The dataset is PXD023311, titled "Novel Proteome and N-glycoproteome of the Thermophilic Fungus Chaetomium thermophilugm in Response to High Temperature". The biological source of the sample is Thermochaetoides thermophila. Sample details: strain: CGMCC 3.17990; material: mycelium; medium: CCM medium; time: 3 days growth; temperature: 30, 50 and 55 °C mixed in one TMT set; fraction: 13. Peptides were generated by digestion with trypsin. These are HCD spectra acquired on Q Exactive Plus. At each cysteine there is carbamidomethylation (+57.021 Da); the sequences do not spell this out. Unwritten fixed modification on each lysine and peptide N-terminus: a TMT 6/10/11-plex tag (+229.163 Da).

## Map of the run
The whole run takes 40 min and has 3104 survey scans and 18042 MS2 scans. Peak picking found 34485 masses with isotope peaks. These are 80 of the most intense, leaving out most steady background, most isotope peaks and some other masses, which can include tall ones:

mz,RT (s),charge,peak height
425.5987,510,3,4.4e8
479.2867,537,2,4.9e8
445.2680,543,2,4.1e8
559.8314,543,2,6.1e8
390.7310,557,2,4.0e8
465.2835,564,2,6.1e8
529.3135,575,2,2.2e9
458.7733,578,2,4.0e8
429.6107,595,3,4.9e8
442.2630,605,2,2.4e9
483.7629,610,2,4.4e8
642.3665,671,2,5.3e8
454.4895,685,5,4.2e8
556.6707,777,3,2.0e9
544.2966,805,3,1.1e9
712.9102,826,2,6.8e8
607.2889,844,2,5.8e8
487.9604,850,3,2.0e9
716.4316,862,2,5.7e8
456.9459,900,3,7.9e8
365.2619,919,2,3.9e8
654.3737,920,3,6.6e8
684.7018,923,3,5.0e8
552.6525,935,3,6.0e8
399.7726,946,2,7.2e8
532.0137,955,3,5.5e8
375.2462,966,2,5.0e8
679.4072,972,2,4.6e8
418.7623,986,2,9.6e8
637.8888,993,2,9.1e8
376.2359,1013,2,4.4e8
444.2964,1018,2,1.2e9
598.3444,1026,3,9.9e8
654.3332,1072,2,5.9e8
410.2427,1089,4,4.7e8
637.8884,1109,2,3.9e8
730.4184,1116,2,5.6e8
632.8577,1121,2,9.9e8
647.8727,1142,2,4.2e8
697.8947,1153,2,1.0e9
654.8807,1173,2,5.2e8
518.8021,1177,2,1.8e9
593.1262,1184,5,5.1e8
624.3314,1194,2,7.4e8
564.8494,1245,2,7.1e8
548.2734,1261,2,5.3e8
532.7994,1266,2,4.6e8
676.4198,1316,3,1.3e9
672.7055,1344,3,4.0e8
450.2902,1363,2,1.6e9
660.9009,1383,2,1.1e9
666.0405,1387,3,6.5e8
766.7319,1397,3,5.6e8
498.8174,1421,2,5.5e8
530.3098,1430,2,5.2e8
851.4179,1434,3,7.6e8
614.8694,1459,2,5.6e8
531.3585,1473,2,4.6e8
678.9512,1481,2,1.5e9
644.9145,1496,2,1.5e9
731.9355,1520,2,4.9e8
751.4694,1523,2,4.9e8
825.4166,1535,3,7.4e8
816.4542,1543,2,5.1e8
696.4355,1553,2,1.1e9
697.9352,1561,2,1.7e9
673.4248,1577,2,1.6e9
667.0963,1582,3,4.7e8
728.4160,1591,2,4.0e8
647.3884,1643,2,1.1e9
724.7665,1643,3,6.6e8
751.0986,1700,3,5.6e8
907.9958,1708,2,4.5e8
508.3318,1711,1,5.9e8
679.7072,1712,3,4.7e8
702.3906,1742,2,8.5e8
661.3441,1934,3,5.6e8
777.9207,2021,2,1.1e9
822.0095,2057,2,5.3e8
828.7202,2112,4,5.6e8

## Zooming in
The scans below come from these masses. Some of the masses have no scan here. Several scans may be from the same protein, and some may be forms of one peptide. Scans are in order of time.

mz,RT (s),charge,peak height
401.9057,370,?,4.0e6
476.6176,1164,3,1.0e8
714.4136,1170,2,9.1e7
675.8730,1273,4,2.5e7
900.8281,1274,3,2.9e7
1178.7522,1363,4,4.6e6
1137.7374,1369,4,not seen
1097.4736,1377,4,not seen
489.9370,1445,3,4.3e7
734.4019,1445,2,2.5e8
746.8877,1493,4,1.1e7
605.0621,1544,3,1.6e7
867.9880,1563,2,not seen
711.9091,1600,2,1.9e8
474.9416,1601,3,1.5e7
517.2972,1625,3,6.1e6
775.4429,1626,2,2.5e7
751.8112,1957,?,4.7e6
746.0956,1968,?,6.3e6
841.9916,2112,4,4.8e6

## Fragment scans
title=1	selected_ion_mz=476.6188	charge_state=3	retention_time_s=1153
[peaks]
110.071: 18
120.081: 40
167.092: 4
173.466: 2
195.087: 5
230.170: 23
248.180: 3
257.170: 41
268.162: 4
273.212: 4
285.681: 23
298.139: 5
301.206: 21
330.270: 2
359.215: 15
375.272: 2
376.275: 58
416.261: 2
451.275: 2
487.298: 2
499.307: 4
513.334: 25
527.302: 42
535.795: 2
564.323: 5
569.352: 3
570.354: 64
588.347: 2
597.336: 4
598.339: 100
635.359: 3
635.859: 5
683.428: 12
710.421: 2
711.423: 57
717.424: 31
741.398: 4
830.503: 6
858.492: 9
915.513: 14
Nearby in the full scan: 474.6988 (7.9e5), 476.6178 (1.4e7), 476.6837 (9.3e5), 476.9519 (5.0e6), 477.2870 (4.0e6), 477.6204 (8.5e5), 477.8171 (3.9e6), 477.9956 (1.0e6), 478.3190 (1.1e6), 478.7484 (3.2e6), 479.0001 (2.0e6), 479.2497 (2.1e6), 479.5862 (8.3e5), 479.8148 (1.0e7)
Proposed peptide: APEALFGHK
Certainty: secure
Protein: cyclin-dependent kinase (CTHT_0036610, G0S7K2, Chaetomium thermophilum)
Fragment matches:
H immonium: 110.07
F immonium: 120.08
internal GH-CO: 167.09
internal GH: 195.09
cleaved tag: 230.17
y(2)++: 257.17
a(1)+: 273.21
y(3)++: 285.68
internal PEA: 298.14
b(1)+: 301.21
y(4)++: 359.22
y(1)+: 376.28
y(6)++: 451.28
a(3)+: 499.31
y(2)+: 513.33
b(3)+: 527.30
y(8)++: 564.32
y(3)+: 570.35
b(4)+: 598.34
a(5)+: 683.43
b(5)+: 711.42
y(4)+: 717.42
y(5)+: 830.50
b(6)+: 858.49
b(7)+: 915.51

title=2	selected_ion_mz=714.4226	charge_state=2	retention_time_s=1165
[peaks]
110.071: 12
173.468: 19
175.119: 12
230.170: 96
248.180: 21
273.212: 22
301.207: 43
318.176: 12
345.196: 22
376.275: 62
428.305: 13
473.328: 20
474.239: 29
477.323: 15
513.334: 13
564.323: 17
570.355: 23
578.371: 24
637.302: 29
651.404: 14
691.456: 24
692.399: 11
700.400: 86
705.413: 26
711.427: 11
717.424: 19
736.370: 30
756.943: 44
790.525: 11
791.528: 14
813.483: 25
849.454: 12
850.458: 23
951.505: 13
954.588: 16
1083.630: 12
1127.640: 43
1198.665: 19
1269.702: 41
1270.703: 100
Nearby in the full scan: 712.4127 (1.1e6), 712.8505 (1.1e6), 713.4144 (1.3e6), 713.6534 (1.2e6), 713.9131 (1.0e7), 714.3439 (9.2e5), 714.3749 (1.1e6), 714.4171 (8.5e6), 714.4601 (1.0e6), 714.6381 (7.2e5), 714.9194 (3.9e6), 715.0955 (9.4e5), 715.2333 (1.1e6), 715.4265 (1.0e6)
Same neutral mass as scan 1, at another charge and at about the same time. The peaks in common include that scan's b(1)+, b(5)+, y(1)+, y(2)+, y(3)+, y(4)+ and y(8)++.
Proposed peptide: APEALFGHK
Certainty: secure
Protein: cyclin-dependent kinase (CTHT_0036610, G0S7K2, Chaetomium thermophilum)
Fragment matches:
H immonium: 110.07
cleaved tag: 230.17
a(1)+: 273.21
b(1)+: 301.21
y(1)+: 376.28
y(2)+: 513.33
y(8)++: 564.32
y(3)+: 570.36
y(4)-NH3+: 700.40
prec-H2O++: 705.41
b(5)+: 711.43
y(4)+: 717.42
y(5)-NH3+: 813.48
y(8)+: 1127.64

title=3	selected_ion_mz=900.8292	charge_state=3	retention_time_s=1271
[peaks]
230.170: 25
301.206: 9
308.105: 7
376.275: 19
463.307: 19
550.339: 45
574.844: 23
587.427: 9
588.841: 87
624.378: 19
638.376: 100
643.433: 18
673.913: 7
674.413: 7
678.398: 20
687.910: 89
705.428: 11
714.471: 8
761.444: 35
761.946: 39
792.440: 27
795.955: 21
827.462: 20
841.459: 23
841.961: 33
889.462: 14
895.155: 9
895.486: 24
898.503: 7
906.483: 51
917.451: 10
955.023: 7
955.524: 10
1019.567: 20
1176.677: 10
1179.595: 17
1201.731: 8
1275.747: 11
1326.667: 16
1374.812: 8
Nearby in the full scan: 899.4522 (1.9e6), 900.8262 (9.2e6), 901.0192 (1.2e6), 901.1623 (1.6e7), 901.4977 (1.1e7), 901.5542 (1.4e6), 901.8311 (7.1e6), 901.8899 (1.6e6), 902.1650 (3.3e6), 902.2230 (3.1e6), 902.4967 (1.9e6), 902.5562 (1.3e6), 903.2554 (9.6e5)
Proposed peptide: KGPYGSQVVFCINNQSSK
Certainty: secure
Protein: alpha-amylase (CTHT_0020660, G0S3D9, Chaetomium thermophilum)
Fragment matches:
cleaved tag: 230.17
internal FC: 308.11
y(1)+: 376.28
y(2)+: 463.31
y(3)+: 550.34
b(1)+: 587.43
b(7)++: 588.84
b(8)++: 638.38
y(4)+: 678.40
b(9)++: 687.91
b(10)++: 761.44
b(10)++ iso1: 761.95
y(5)+: 792.44
b(11)++: 841.46
b(11)++ iso1: 841.96
y(6)-NH3+: 889.46
prec-NH3+++: 895.16
prec-NH3+++ iso1: 895.49
y(6)+: 906.48
b(13)++: 955.02
b(13)++ iso1: 955.52
y(7)+: 1019.57
b(7)+: 1176.68
y(8)+: 1179.60
b(8)+: 1275.75
y(9)+: 1326.67
b(9)+: 1374.81

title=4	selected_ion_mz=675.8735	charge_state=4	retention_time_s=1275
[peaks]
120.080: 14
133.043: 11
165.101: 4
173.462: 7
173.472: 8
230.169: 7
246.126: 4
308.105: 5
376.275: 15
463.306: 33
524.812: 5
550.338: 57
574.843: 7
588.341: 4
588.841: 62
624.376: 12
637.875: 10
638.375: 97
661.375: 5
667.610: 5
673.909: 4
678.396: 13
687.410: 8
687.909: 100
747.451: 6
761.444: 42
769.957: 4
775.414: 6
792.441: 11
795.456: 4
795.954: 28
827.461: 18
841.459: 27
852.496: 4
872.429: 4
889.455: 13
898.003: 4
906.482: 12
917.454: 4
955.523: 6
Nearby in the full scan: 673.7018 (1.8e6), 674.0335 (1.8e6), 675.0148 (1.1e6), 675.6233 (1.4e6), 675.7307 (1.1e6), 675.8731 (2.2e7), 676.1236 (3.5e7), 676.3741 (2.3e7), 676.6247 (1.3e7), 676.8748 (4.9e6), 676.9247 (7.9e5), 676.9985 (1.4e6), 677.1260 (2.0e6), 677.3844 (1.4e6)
Same neutral mass as scan 3, at another charge and at about the same time. The peaks in common include that scan's b(10)++, b(11)++, y(1)+, y(2)+, y(3)+, y(4)+, y(5)+ and y(6)+.
Proposed peptide: KGPYGSQVVFCINNQSSK
Certainty: secure
Protein: alpha-amylase (CTHT_0020660, G0S3D9, Chaetomium thermophilum)
Fragment matches:
F immonium: 120.08
C(cam) immonium: 133.04
cleaved tag: 230.17
internal FC: 308.11
y(1)+: 376.28
y(2)+: 463.31
b(6)++: 524.81
y(3)+: 550.34
b(7)++: 588.84
b(8)++: 638.38
y(4)-NH3+: 661.38
y(4)+: 678.40
b(9)++: 687.91
b(10)++: 761.44
y(5)-NH3+: 775.41
y(5)+: 792.44
b(11)++: 841.46
y(6)-NH3+: 889.46
b(12)++: 898.00
y(6)+: 906.48

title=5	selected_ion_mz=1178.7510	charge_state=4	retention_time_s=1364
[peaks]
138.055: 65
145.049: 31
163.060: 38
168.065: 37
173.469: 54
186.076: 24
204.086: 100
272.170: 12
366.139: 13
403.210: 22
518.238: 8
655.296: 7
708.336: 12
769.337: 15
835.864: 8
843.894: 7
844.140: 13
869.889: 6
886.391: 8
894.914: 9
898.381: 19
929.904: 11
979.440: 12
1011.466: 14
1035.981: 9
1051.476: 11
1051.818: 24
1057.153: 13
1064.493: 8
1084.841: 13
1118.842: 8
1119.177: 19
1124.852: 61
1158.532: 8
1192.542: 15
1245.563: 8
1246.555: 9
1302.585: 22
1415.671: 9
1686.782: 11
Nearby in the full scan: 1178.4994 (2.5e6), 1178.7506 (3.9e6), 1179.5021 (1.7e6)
Proposed peptide: YRNEAASGCNDTSVLGSFIENHDMPR with an N-glycan of about 1541 Da, composition not settled, taking the precursor as the M+2 isotope peak
Certainty: probable
Protein: alpha-amylase (CTHT_0020660, G0S3D9, Chaetomium thermophilum)
Fragment matches:
ox HexNAc fragment: 138.06
ox HexNAc-2H2O: 168.07
ox HexNAc-H2O: 186.08
ox HexNAc: 204.09
y(2)+: 272.17
ox HexHexNAc: 366.14
y(3)+: 403.21
y(4)+: 518.24
y(5)+: 655.30
y(12)++: 708.34
y(6)+: 769.34
Y1++++: 843.89
Y1++++ iso1: 844.14
y(7)+: 898.38
y(8)+: 1011.47
Y0+++: 1057.15
Y1+++: 1124.85
y(9)+: 1158.53
b(20)-NH3++: 1192.54
y(10)+: 1245.56
Y3+++: 1246.56
y(11)+: 1302.59
y(12)+: 1415.67
Y1++: 1686.78

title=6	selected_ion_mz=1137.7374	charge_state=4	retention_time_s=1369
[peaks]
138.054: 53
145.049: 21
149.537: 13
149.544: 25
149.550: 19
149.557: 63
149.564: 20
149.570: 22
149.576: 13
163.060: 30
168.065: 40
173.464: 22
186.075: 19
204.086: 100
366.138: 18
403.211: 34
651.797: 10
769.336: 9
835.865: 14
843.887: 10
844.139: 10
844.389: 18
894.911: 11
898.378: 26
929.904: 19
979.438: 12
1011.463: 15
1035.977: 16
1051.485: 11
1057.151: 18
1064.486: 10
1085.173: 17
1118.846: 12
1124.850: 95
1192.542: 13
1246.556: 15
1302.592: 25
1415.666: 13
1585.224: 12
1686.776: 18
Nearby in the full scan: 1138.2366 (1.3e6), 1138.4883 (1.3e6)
Proposed peptide: YRNEAASGCN[Glycan:HexNAc2Hex6]DTSVLGSFIENHDMPR
Certainty: probable
Protein: alpha-amylase (CTHT_0020660, G0S3D9, Chaetomium thermophilum)
Fragment matches:
ox HexNAc fragment: 138.05
ox HexNAc-2H2O: 168.07
ox HexNAc-H2O: 186.08
ox HexNAc: 204.09
ox HexHexNAc: 366.14
y(3)+: 403.21
y(11)++: 651.80
y(6)+: 769.34
Y1++++: 843.89
Y1++++ iso1: 844.14
Y1++++ iso2: 844.39
y(7)+: 898.38
y(8)+: 1011.46
Y0+++: 1057.15
Y1+++: 1124.85
b(20)-NH3++: 1192.54
Y3+++: 1246.56
y(11)+: 1302.59
y(12)+: 1415.67
Y0++: 1585.22
Y1++: 1686.78

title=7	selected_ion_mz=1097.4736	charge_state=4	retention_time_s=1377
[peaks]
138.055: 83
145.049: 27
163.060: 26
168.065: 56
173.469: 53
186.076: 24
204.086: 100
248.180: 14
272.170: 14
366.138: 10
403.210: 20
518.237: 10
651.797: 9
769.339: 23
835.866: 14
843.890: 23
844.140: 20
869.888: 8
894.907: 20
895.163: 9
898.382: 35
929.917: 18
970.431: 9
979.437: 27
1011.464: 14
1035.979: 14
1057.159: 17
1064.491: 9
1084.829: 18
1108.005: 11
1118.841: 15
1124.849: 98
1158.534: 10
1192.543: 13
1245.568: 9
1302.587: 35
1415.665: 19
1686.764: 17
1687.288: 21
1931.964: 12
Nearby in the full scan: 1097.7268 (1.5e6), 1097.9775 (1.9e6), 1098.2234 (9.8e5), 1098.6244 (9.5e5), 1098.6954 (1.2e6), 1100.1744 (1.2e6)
Proposed peptide: YRNEAASGCN[Glycan:HexNAc2Hex5]DTSVLGSFIENHDMPR as its M+1 isotope
Certainty: probable
Protein: alpha-amylase (CTHT_0020660, G0S3D9, Chaetomium thermophilum)
Fragment matches:
ox HexNAc fragment: 138.06
ox HexNAc-2H2O: 168.07
ox HexNAc-H2O: 186.08
ox HexNAc: 204.09
y(2)+: 272.17
ox HexHexNAc: 366.14
y(3)+: 403.21
y(4)+: 518.24
y(11)++: 651.80
y(6)+: 769.34
Y1++++: 843.89
Y1++++ iso1: 844.14
y(7)+: 898.38
y(8)+: 1011.46
Y0+++: 1057.16
Y1+++: 1124.85
y(9)+: 1158.53
b(20)-NH3++: 1192.54
y(10)+: 1245.57
y(11)+: 1302.59
y(12)+: 1415.67
Y1++: 1686.76

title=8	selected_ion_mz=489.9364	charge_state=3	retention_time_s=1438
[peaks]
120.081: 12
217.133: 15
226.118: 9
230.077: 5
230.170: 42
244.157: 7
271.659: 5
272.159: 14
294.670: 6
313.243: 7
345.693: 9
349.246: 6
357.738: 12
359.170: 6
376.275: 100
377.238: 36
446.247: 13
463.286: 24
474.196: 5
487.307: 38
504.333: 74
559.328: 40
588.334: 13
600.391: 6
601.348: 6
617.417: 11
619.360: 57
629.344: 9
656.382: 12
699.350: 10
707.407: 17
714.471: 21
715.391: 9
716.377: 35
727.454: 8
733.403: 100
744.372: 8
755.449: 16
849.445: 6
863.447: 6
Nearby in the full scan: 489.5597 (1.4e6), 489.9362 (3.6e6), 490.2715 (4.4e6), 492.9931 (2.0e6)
Proposed peptide: FNPFNDQK
Certainty: secure
Protein: alpha-amylase (CTHT_0020660, G0S3D9, Chaetomium thermophilum)
Fragment matches:
F immonium: 120.08
internal ND: 230.08
cleaved tag: 230.17
y(2)-NH3++: 244.16
a(1)+: 349.25
internal NPF: 359.17
y(1)+: 376.28
b(1)+: 377.24
a(2)+: 463.29
internal PFND: 474.20
y(2)-NH3+: 487.31
y(2)+: 504.33
b(3)+: 588.33
y(3)-H2O+: 601.35
y(3)+: 619.36
y(4)-H2O+: 715.39
y(4)-NH3+: 716.38
y(4)+: 733.40
b(5)+: 849.45
y(5)-NH3+: 863.45
Likely interfering peptide: TDLPVPQLK (3+), giving b(2)+ 446.25, b(3)+ 559.33, y(3)+ 617.42, b(4)+ 656.38, y(4)+ 714.47, b(5)+ 755.45

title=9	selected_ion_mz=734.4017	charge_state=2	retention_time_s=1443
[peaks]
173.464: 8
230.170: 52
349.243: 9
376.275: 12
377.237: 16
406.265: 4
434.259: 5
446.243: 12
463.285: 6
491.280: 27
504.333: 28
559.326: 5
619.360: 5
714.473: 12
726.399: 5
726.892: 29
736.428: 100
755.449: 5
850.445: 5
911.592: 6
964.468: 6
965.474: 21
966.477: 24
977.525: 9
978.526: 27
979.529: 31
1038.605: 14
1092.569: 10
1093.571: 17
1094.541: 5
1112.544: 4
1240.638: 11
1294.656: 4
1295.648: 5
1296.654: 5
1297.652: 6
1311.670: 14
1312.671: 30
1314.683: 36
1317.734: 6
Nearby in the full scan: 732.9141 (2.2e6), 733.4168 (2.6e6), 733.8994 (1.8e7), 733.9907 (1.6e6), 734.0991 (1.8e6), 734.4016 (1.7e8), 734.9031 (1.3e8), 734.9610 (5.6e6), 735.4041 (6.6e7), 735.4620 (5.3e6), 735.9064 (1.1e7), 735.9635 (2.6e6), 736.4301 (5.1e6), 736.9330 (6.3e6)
Same neutral mass as scan 8, in a different charge state and at about the same time. Recurring here: scan 8's b(1)+, y(1)+, y(2)+ and y(3)+.
Proposed peptide: FNPFNDQK
Certainty: secure
Protein: alpha-amylase (CTHT_0020660, G0S3D9, Chaetomium thermophilum)
Fragment matches:
cleaved tag: 230.17
a(1)+: 349.24
y(1)+: 376.28
b(1)+: 377.24
a(2)+: 463.29
b(2)+: 491.28
y(2)+: 504.33
y(3)+: 619.36
b(6)+: 964.47
y(6)+: 977.53

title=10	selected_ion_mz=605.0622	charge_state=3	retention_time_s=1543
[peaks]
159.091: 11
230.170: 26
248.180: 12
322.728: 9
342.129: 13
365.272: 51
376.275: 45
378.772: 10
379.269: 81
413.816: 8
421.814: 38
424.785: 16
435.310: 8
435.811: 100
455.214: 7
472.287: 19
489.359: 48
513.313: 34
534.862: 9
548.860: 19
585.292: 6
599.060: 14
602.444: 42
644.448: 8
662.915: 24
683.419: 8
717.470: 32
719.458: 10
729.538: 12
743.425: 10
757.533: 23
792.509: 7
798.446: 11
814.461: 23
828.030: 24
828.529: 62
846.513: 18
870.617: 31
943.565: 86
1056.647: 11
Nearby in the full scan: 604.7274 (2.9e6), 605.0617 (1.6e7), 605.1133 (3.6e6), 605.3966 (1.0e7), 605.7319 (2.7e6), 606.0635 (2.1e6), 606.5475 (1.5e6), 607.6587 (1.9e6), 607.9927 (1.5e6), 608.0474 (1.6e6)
Proposed peptide: KGILPEDILK
Certainty: secure
Protein: Xanthine phosphoribosyltransferase-like protein (CTHT_0044900, G0S983, Chaetomium thermophilum)
Fragment matches:
cleaved tag: 230.17
b(2)++: 322.73
internal PED: 342.13
y(1)+: 376.28
b(3)++: 379.27
b(4)++: 435.81
internal LPED: 455.21
y(6)++: 472.29
y(2)+: 489.36
b(6)++: 548.86
prec-H2O+++: 599.06
y(3)+: 602.44
b(2)+: 644.45
b(8)++: 662.92
y(4)+: 717.47
b(9)++: 719.46
a(3)+: 729.54
b(3)+: 757.53
y(5)+: 846.51
b(4)+: 870.62
y(6)+: 943.57
y(7)+: 1056.65

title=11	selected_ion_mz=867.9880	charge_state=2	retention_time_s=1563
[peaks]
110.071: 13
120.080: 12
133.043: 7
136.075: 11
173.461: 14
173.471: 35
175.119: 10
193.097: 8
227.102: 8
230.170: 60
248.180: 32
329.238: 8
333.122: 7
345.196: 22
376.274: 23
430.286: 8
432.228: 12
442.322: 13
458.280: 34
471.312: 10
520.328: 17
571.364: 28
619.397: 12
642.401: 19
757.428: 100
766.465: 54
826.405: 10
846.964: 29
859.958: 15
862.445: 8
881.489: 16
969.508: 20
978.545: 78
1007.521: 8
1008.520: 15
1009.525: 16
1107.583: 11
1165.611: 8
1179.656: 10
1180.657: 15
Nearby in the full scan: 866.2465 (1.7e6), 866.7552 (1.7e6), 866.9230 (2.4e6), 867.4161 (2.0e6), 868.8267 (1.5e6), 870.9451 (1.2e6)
Proposed peptide: DLIADPN[Deamidated]FVGSK
Certainty: secure
Protein: Phosphoglucomutase (CTHT_0010310, G0S0K2, Chaetomium thermophilum)
Fragment matches:
F immonium: 120.08
cleaved tag: 230.17
b(1)+: 345.20
y(1)+: 376.27
a(2)+: 430.29
b(2)+: 458.28
y(3)+: 520.33
b(3)+: 571.36
y(4)+: 619.40
b(4)+: 642.40
b(5)+: 757.43
y(5)+: 766.47
y(6)+: 881.49
b(7)+: 969.51
y(7)+: 978.55

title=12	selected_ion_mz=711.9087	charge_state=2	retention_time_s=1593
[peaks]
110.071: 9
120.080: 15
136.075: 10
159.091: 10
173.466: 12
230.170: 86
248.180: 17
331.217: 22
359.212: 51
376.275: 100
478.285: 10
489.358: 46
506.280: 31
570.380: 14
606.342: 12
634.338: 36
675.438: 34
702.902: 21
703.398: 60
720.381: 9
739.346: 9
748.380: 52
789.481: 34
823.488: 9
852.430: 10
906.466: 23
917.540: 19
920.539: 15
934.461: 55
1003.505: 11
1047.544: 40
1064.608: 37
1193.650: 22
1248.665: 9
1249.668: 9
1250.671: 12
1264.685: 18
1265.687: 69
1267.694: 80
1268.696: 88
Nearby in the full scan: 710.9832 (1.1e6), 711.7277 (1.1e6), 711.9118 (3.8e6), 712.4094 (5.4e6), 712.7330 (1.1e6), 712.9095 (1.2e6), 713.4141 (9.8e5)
Proposed peptide: EFQNWIK
Certainty: secure
Protein: alpha-amylase (CTHT_0020660, G0S3D9, Chaetomium thermophilum)
Fragment matches:
F immonium: 120.08
W immonium: 159.09
cleaved tag: 230.17
a(1)+: 331.22
b(1)+: 359.21
y(1)+: 376.28
a(2)+: 478.29
y(2)+: 489.36
b(2)+: 506.28
a(3)+: 606.34
b(3)+: 634.34
y(3)+: 675.44
prec-H2O++: 702.90
prec-NH3++: 703.40
b(4)+: 748.38
y(4)+: 789.48
a(5)+: 906.47
y(5)+: 917.54
b(5)+: 934.46
b(6)+: 1047.54
y(6)+: 1064.61

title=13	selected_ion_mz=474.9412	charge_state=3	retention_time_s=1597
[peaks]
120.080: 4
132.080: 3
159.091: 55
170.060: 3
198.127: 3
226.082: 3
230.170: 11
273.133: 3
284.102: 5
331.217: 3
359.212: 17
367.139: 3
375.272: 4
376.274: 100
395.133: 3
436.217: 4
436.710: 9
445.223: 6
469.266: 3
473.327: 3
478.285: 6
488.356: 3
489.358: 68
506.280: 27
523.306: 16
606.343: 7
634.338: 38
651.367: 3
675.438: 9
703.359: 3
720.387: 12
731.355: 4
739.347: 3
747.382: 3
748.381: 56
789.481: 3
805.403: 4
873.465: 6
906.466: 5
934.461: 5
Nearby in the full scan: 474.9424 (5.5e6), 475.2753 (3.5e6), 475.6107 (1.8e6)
The same neutral mass as scan 12, in a different charge state and at about the same time. Shared peaks include scan 12's b(2)+, b(3)+, b(4)+, b(5)+, y(1)+, y(2)+, y(3)+ and y(4)+.
Proposed peptide: EFQNWIK
Certainty: secure
Protein: alpha-amylase (CTHT_0020660, G0S3D9, Chaetomium thermophilum)
Fragment matches:
F immonium: 120.08
W immonium: 159.09
cleaved tag: 230.17
a(1)+: 331.22
b(1)+: 359.21
y(1)+: 376.27
prec-NH3+++: 469.27
a(2)+: 478.29
y(2)+: 489.36
b(2)+: 506.28
a(3)+: 606.34
b(3)+: 634.34
y(3)+: 675.44
a(4)+: 720.39
b(4)-NH3+: 731.36
b(4)+: 748.38
y(4)+: 789.48
a(5)+: 906.47
b(5)+: 934.46

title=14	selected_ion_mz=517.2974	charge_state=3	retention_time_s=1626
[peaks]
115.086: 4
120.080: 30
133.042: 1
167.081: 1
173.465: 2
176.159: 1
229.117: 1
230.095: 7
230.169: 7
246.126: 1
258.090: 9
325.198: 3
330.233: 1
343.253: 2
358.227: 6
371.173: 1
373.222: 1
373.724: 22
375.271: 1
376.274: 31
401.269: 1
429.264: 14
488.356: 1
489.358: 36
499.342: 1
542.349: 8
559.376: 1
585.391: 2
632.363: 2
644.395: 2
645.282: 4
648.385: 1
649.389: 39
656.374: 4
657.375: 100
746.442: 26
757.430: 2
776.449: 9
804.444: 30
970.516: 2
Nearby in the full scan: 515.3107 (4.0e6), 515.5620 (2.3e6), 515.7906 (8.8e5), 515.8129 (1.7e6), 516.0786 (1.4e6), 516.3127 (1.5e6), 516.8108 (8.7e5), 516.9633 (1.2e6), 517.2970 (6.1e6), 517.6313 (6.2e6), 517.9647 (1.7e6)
Proposed peptide: QALDFPCLK
Certainty: secure
Protein: cyclin-dependent kinase (CTHT_0036610, G0S7K2, Chaetomium thermophilum)
Fragment matches:
F immonium: 120.08
C(cam) immonium: 133.04
internal LD: 229.12
internal PC-CO: 230.10
cleaved tag: 230.17
internal PC: 258.09
y(3)++: 325.20
a(1)+: 330.23
b(1)+: 358.23
internal PCL: 371.17
y(4)++: 373.72
y(1)+: 376.27
a(2)+: 401.27
b(2)+: 429.26
y(2)+: 489.36
b(3)+: 542.35
y(3)-NH3+: 632.36
y(3)+: 649.39
b(4)+: 657.38
y(4)+: 746.44
a(5)+: 776.45
b(5)+: 804.44

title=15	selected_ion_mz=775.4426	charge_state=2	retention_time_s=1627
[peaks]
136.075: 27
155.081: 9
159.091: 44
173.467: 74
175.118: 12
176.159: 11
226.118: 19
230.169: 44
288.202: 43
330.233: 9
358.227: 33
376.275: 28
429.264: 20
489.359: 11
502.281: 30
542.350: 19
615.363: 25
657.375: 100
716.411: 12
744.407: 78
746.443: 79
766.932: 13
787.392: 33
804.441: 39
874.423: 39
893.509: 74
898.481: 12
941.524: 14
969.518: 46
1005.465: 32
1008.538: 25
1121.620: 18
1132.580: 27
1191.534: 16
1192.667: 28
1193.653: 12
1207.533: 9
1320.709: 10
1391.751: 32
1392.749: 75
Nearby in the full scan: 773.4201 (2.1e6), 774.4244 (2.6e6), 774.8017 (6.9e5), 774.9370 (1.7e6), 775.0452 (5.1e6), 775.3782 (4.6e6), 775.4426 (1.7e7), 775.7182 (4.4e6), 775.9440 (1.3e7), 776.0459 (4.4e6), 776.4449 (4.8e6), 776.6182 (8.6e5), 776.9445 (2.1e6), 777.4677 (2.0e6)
Same neutral mass as scan 14, at another charge and at about the same time. The peaks in common include that scan's b(1)+, b(2)+, b(3)+, b(4)+, b(5)+, y(1)+, y(2)+ and y(4)+.
Proposed peptide: QALDFPCLK
Certainty: secure
Protein: cyclin-dependent kinase (CTHT_0036610, G0S7K2, Chaetomium thermophilum)
Fragment matches:
cleaved tag: 230.17
a(1)+: 330.23
b(1)+: 358.23
y(1)+: 376.28
b(2)+: 429.26
y(2)+: 489.36
b(3)+: 542.35
b(4)+: 657.38
y(4)+: 746.44
prec-NH3++: 766.93
b(5)+: 804.44
y(5)+: 893.51
y(6)+: 1008.54
y(7)+: 1121.62
y(8)+: 1192.67

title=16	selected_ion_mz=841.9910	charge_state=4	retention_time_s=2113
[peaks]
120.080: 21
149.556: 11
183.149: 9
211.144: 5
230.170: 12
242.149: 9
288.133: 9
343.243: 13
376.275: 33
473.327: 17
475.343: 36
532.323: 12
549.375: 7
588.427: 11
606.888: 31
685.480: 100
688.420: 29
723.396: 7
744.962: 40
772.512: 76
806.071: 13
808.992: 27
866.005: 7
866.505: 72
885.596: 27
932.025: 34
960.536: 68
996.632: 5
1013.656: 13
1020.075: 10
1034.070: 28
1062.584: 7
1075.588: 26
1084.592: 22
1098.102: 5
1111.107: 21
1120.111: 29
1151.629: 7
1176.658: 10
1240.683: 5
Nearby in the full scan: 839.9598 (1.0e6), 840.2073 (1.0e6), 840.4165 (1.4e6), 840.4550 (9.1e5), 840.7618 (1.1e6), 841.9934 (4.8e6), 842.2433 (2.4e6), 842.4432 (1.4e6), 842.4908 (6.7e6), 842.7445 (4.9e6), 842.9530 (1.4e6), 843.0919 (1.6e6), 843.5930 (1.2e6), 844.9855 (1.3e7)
Proposed peptide: GLINKLDYIQDMGFTAIQISPIVK
Certainty: secure
Protein: alpha-amylase (CTHT_0020660, G0S3D9, Chaetomium thermophilum)
Fragment matches:
F immonium: 120.08
internal PI-CO: 183.15
internal PI: 211.14
cleaved tag: 230.17
internal IQ: 242.15
y(4)++: 343.24
y(1)+: 376.28
y(2)+: 475.34
b(6)++: 549.38
y(3)+: 588.43
b(7)++: 606.89
y(4)+: 685.48
b(8)++: 688.42
b(9)++: 744.96
y(5)+: 772.51
b(10)++: 808.99
b(11)++: 866.51
y(6)+: 885.60
b(12)++: 932.03
b(13)++: 960.54
y(7)-NH3+: 996.63
y(7)+: 1013.66
b(14)++: 1034.07
b(15)-H2O++: 1075.59
b(15)++: 1084.59
b(16)-H2O++: 1111.11
b(16)++: 1120.11
b(17)++: 1176.66
b(18)++: 1240.68

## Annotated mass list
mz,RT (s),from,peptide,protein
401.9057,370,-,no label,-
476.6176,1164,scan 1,APEALFGHK,cyclin-dependent kinase (G0S7K2)
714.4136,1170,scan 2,APEALFGHK,cyclin-dependent kinase (G0S7K2)
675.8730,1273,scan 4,KGPYGSQVVFCINNQSSK,alpha-amylase (G0S3D9)
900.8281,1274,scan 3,KGPYGSQVVFCINNQSSK,alpha-amylase (G0S3D9)
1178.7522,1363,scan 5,"YRNEAASGCNDTSVLGSFIENHDMPR with an N-glycan of about 1541 Da, composition not settled, taking the precursor as the M+2 isotope peak",alpha-amylase (G0S3D9)
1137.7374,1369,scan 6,YRNEAASGCN[Glycan:HexNAc2Hex6]DTSVLGSFIENHDMPR,alpha-amylase (G0S3D9)
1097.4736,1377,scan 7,YRNEAASGCN[Glycan:HexNAc2Hex5]DTSVLGSFIENHDMPR as its M+1 isotope,alpha-amylase (G0S3D9)
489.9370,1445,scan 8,FNPFNDQK,alpha-amylase (G0S3D9)
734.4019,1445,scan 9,FNPFNDQK,alpha-amylase (G0S3D9)
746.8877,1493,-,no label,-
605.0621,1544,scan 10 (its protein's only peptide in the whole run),KGILPEDILK,Xanthine phosphoribosyltransferase-like protein (G0S983) (rests on one peptide)
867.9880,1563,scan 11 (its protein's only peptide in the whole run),DLIADPN[Deamidated]FVGSK,Phosphoglucomutase (G0S0K2) (rests on one peptide)
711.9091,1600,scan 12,EFQNWIK,alpha-amylase (G0S3D9)
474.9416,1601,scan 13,EFQNWIK,alpha-amylase (G0S3D9)
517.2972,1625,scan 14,QALDFPCLK,cyclin-dependent kinase (G0S7K2)
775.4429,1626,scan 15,QALDFPCLK,cyclin-dependent kinase (G0S7K2)
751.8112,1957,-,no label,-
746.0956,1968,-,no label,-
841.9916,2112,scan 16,GLINKLDYIQDMGFTAIQISPIVK,alpha-amylase (G0S3D9)

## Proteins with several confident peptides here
- Scans 1, 2, 14 and 15: 2 peptides of cyclin-dependent kinase (CTHT_0036610, G0S7K2, Chaetomium thermophilum). These scans cover residues 255-263 and 375-383 of its 390 residues.
- Scans 3, 4, 5, 6, 7, 8, 9, 12, 13 and 16: 5 peptides of alpha-amylase (CTHT_0020660, G0S3D9, Chaetomium thermophilum). These scans cover residues 64-87, 160-167, 209-215, 298-323 and 421-438 of its 533 residues.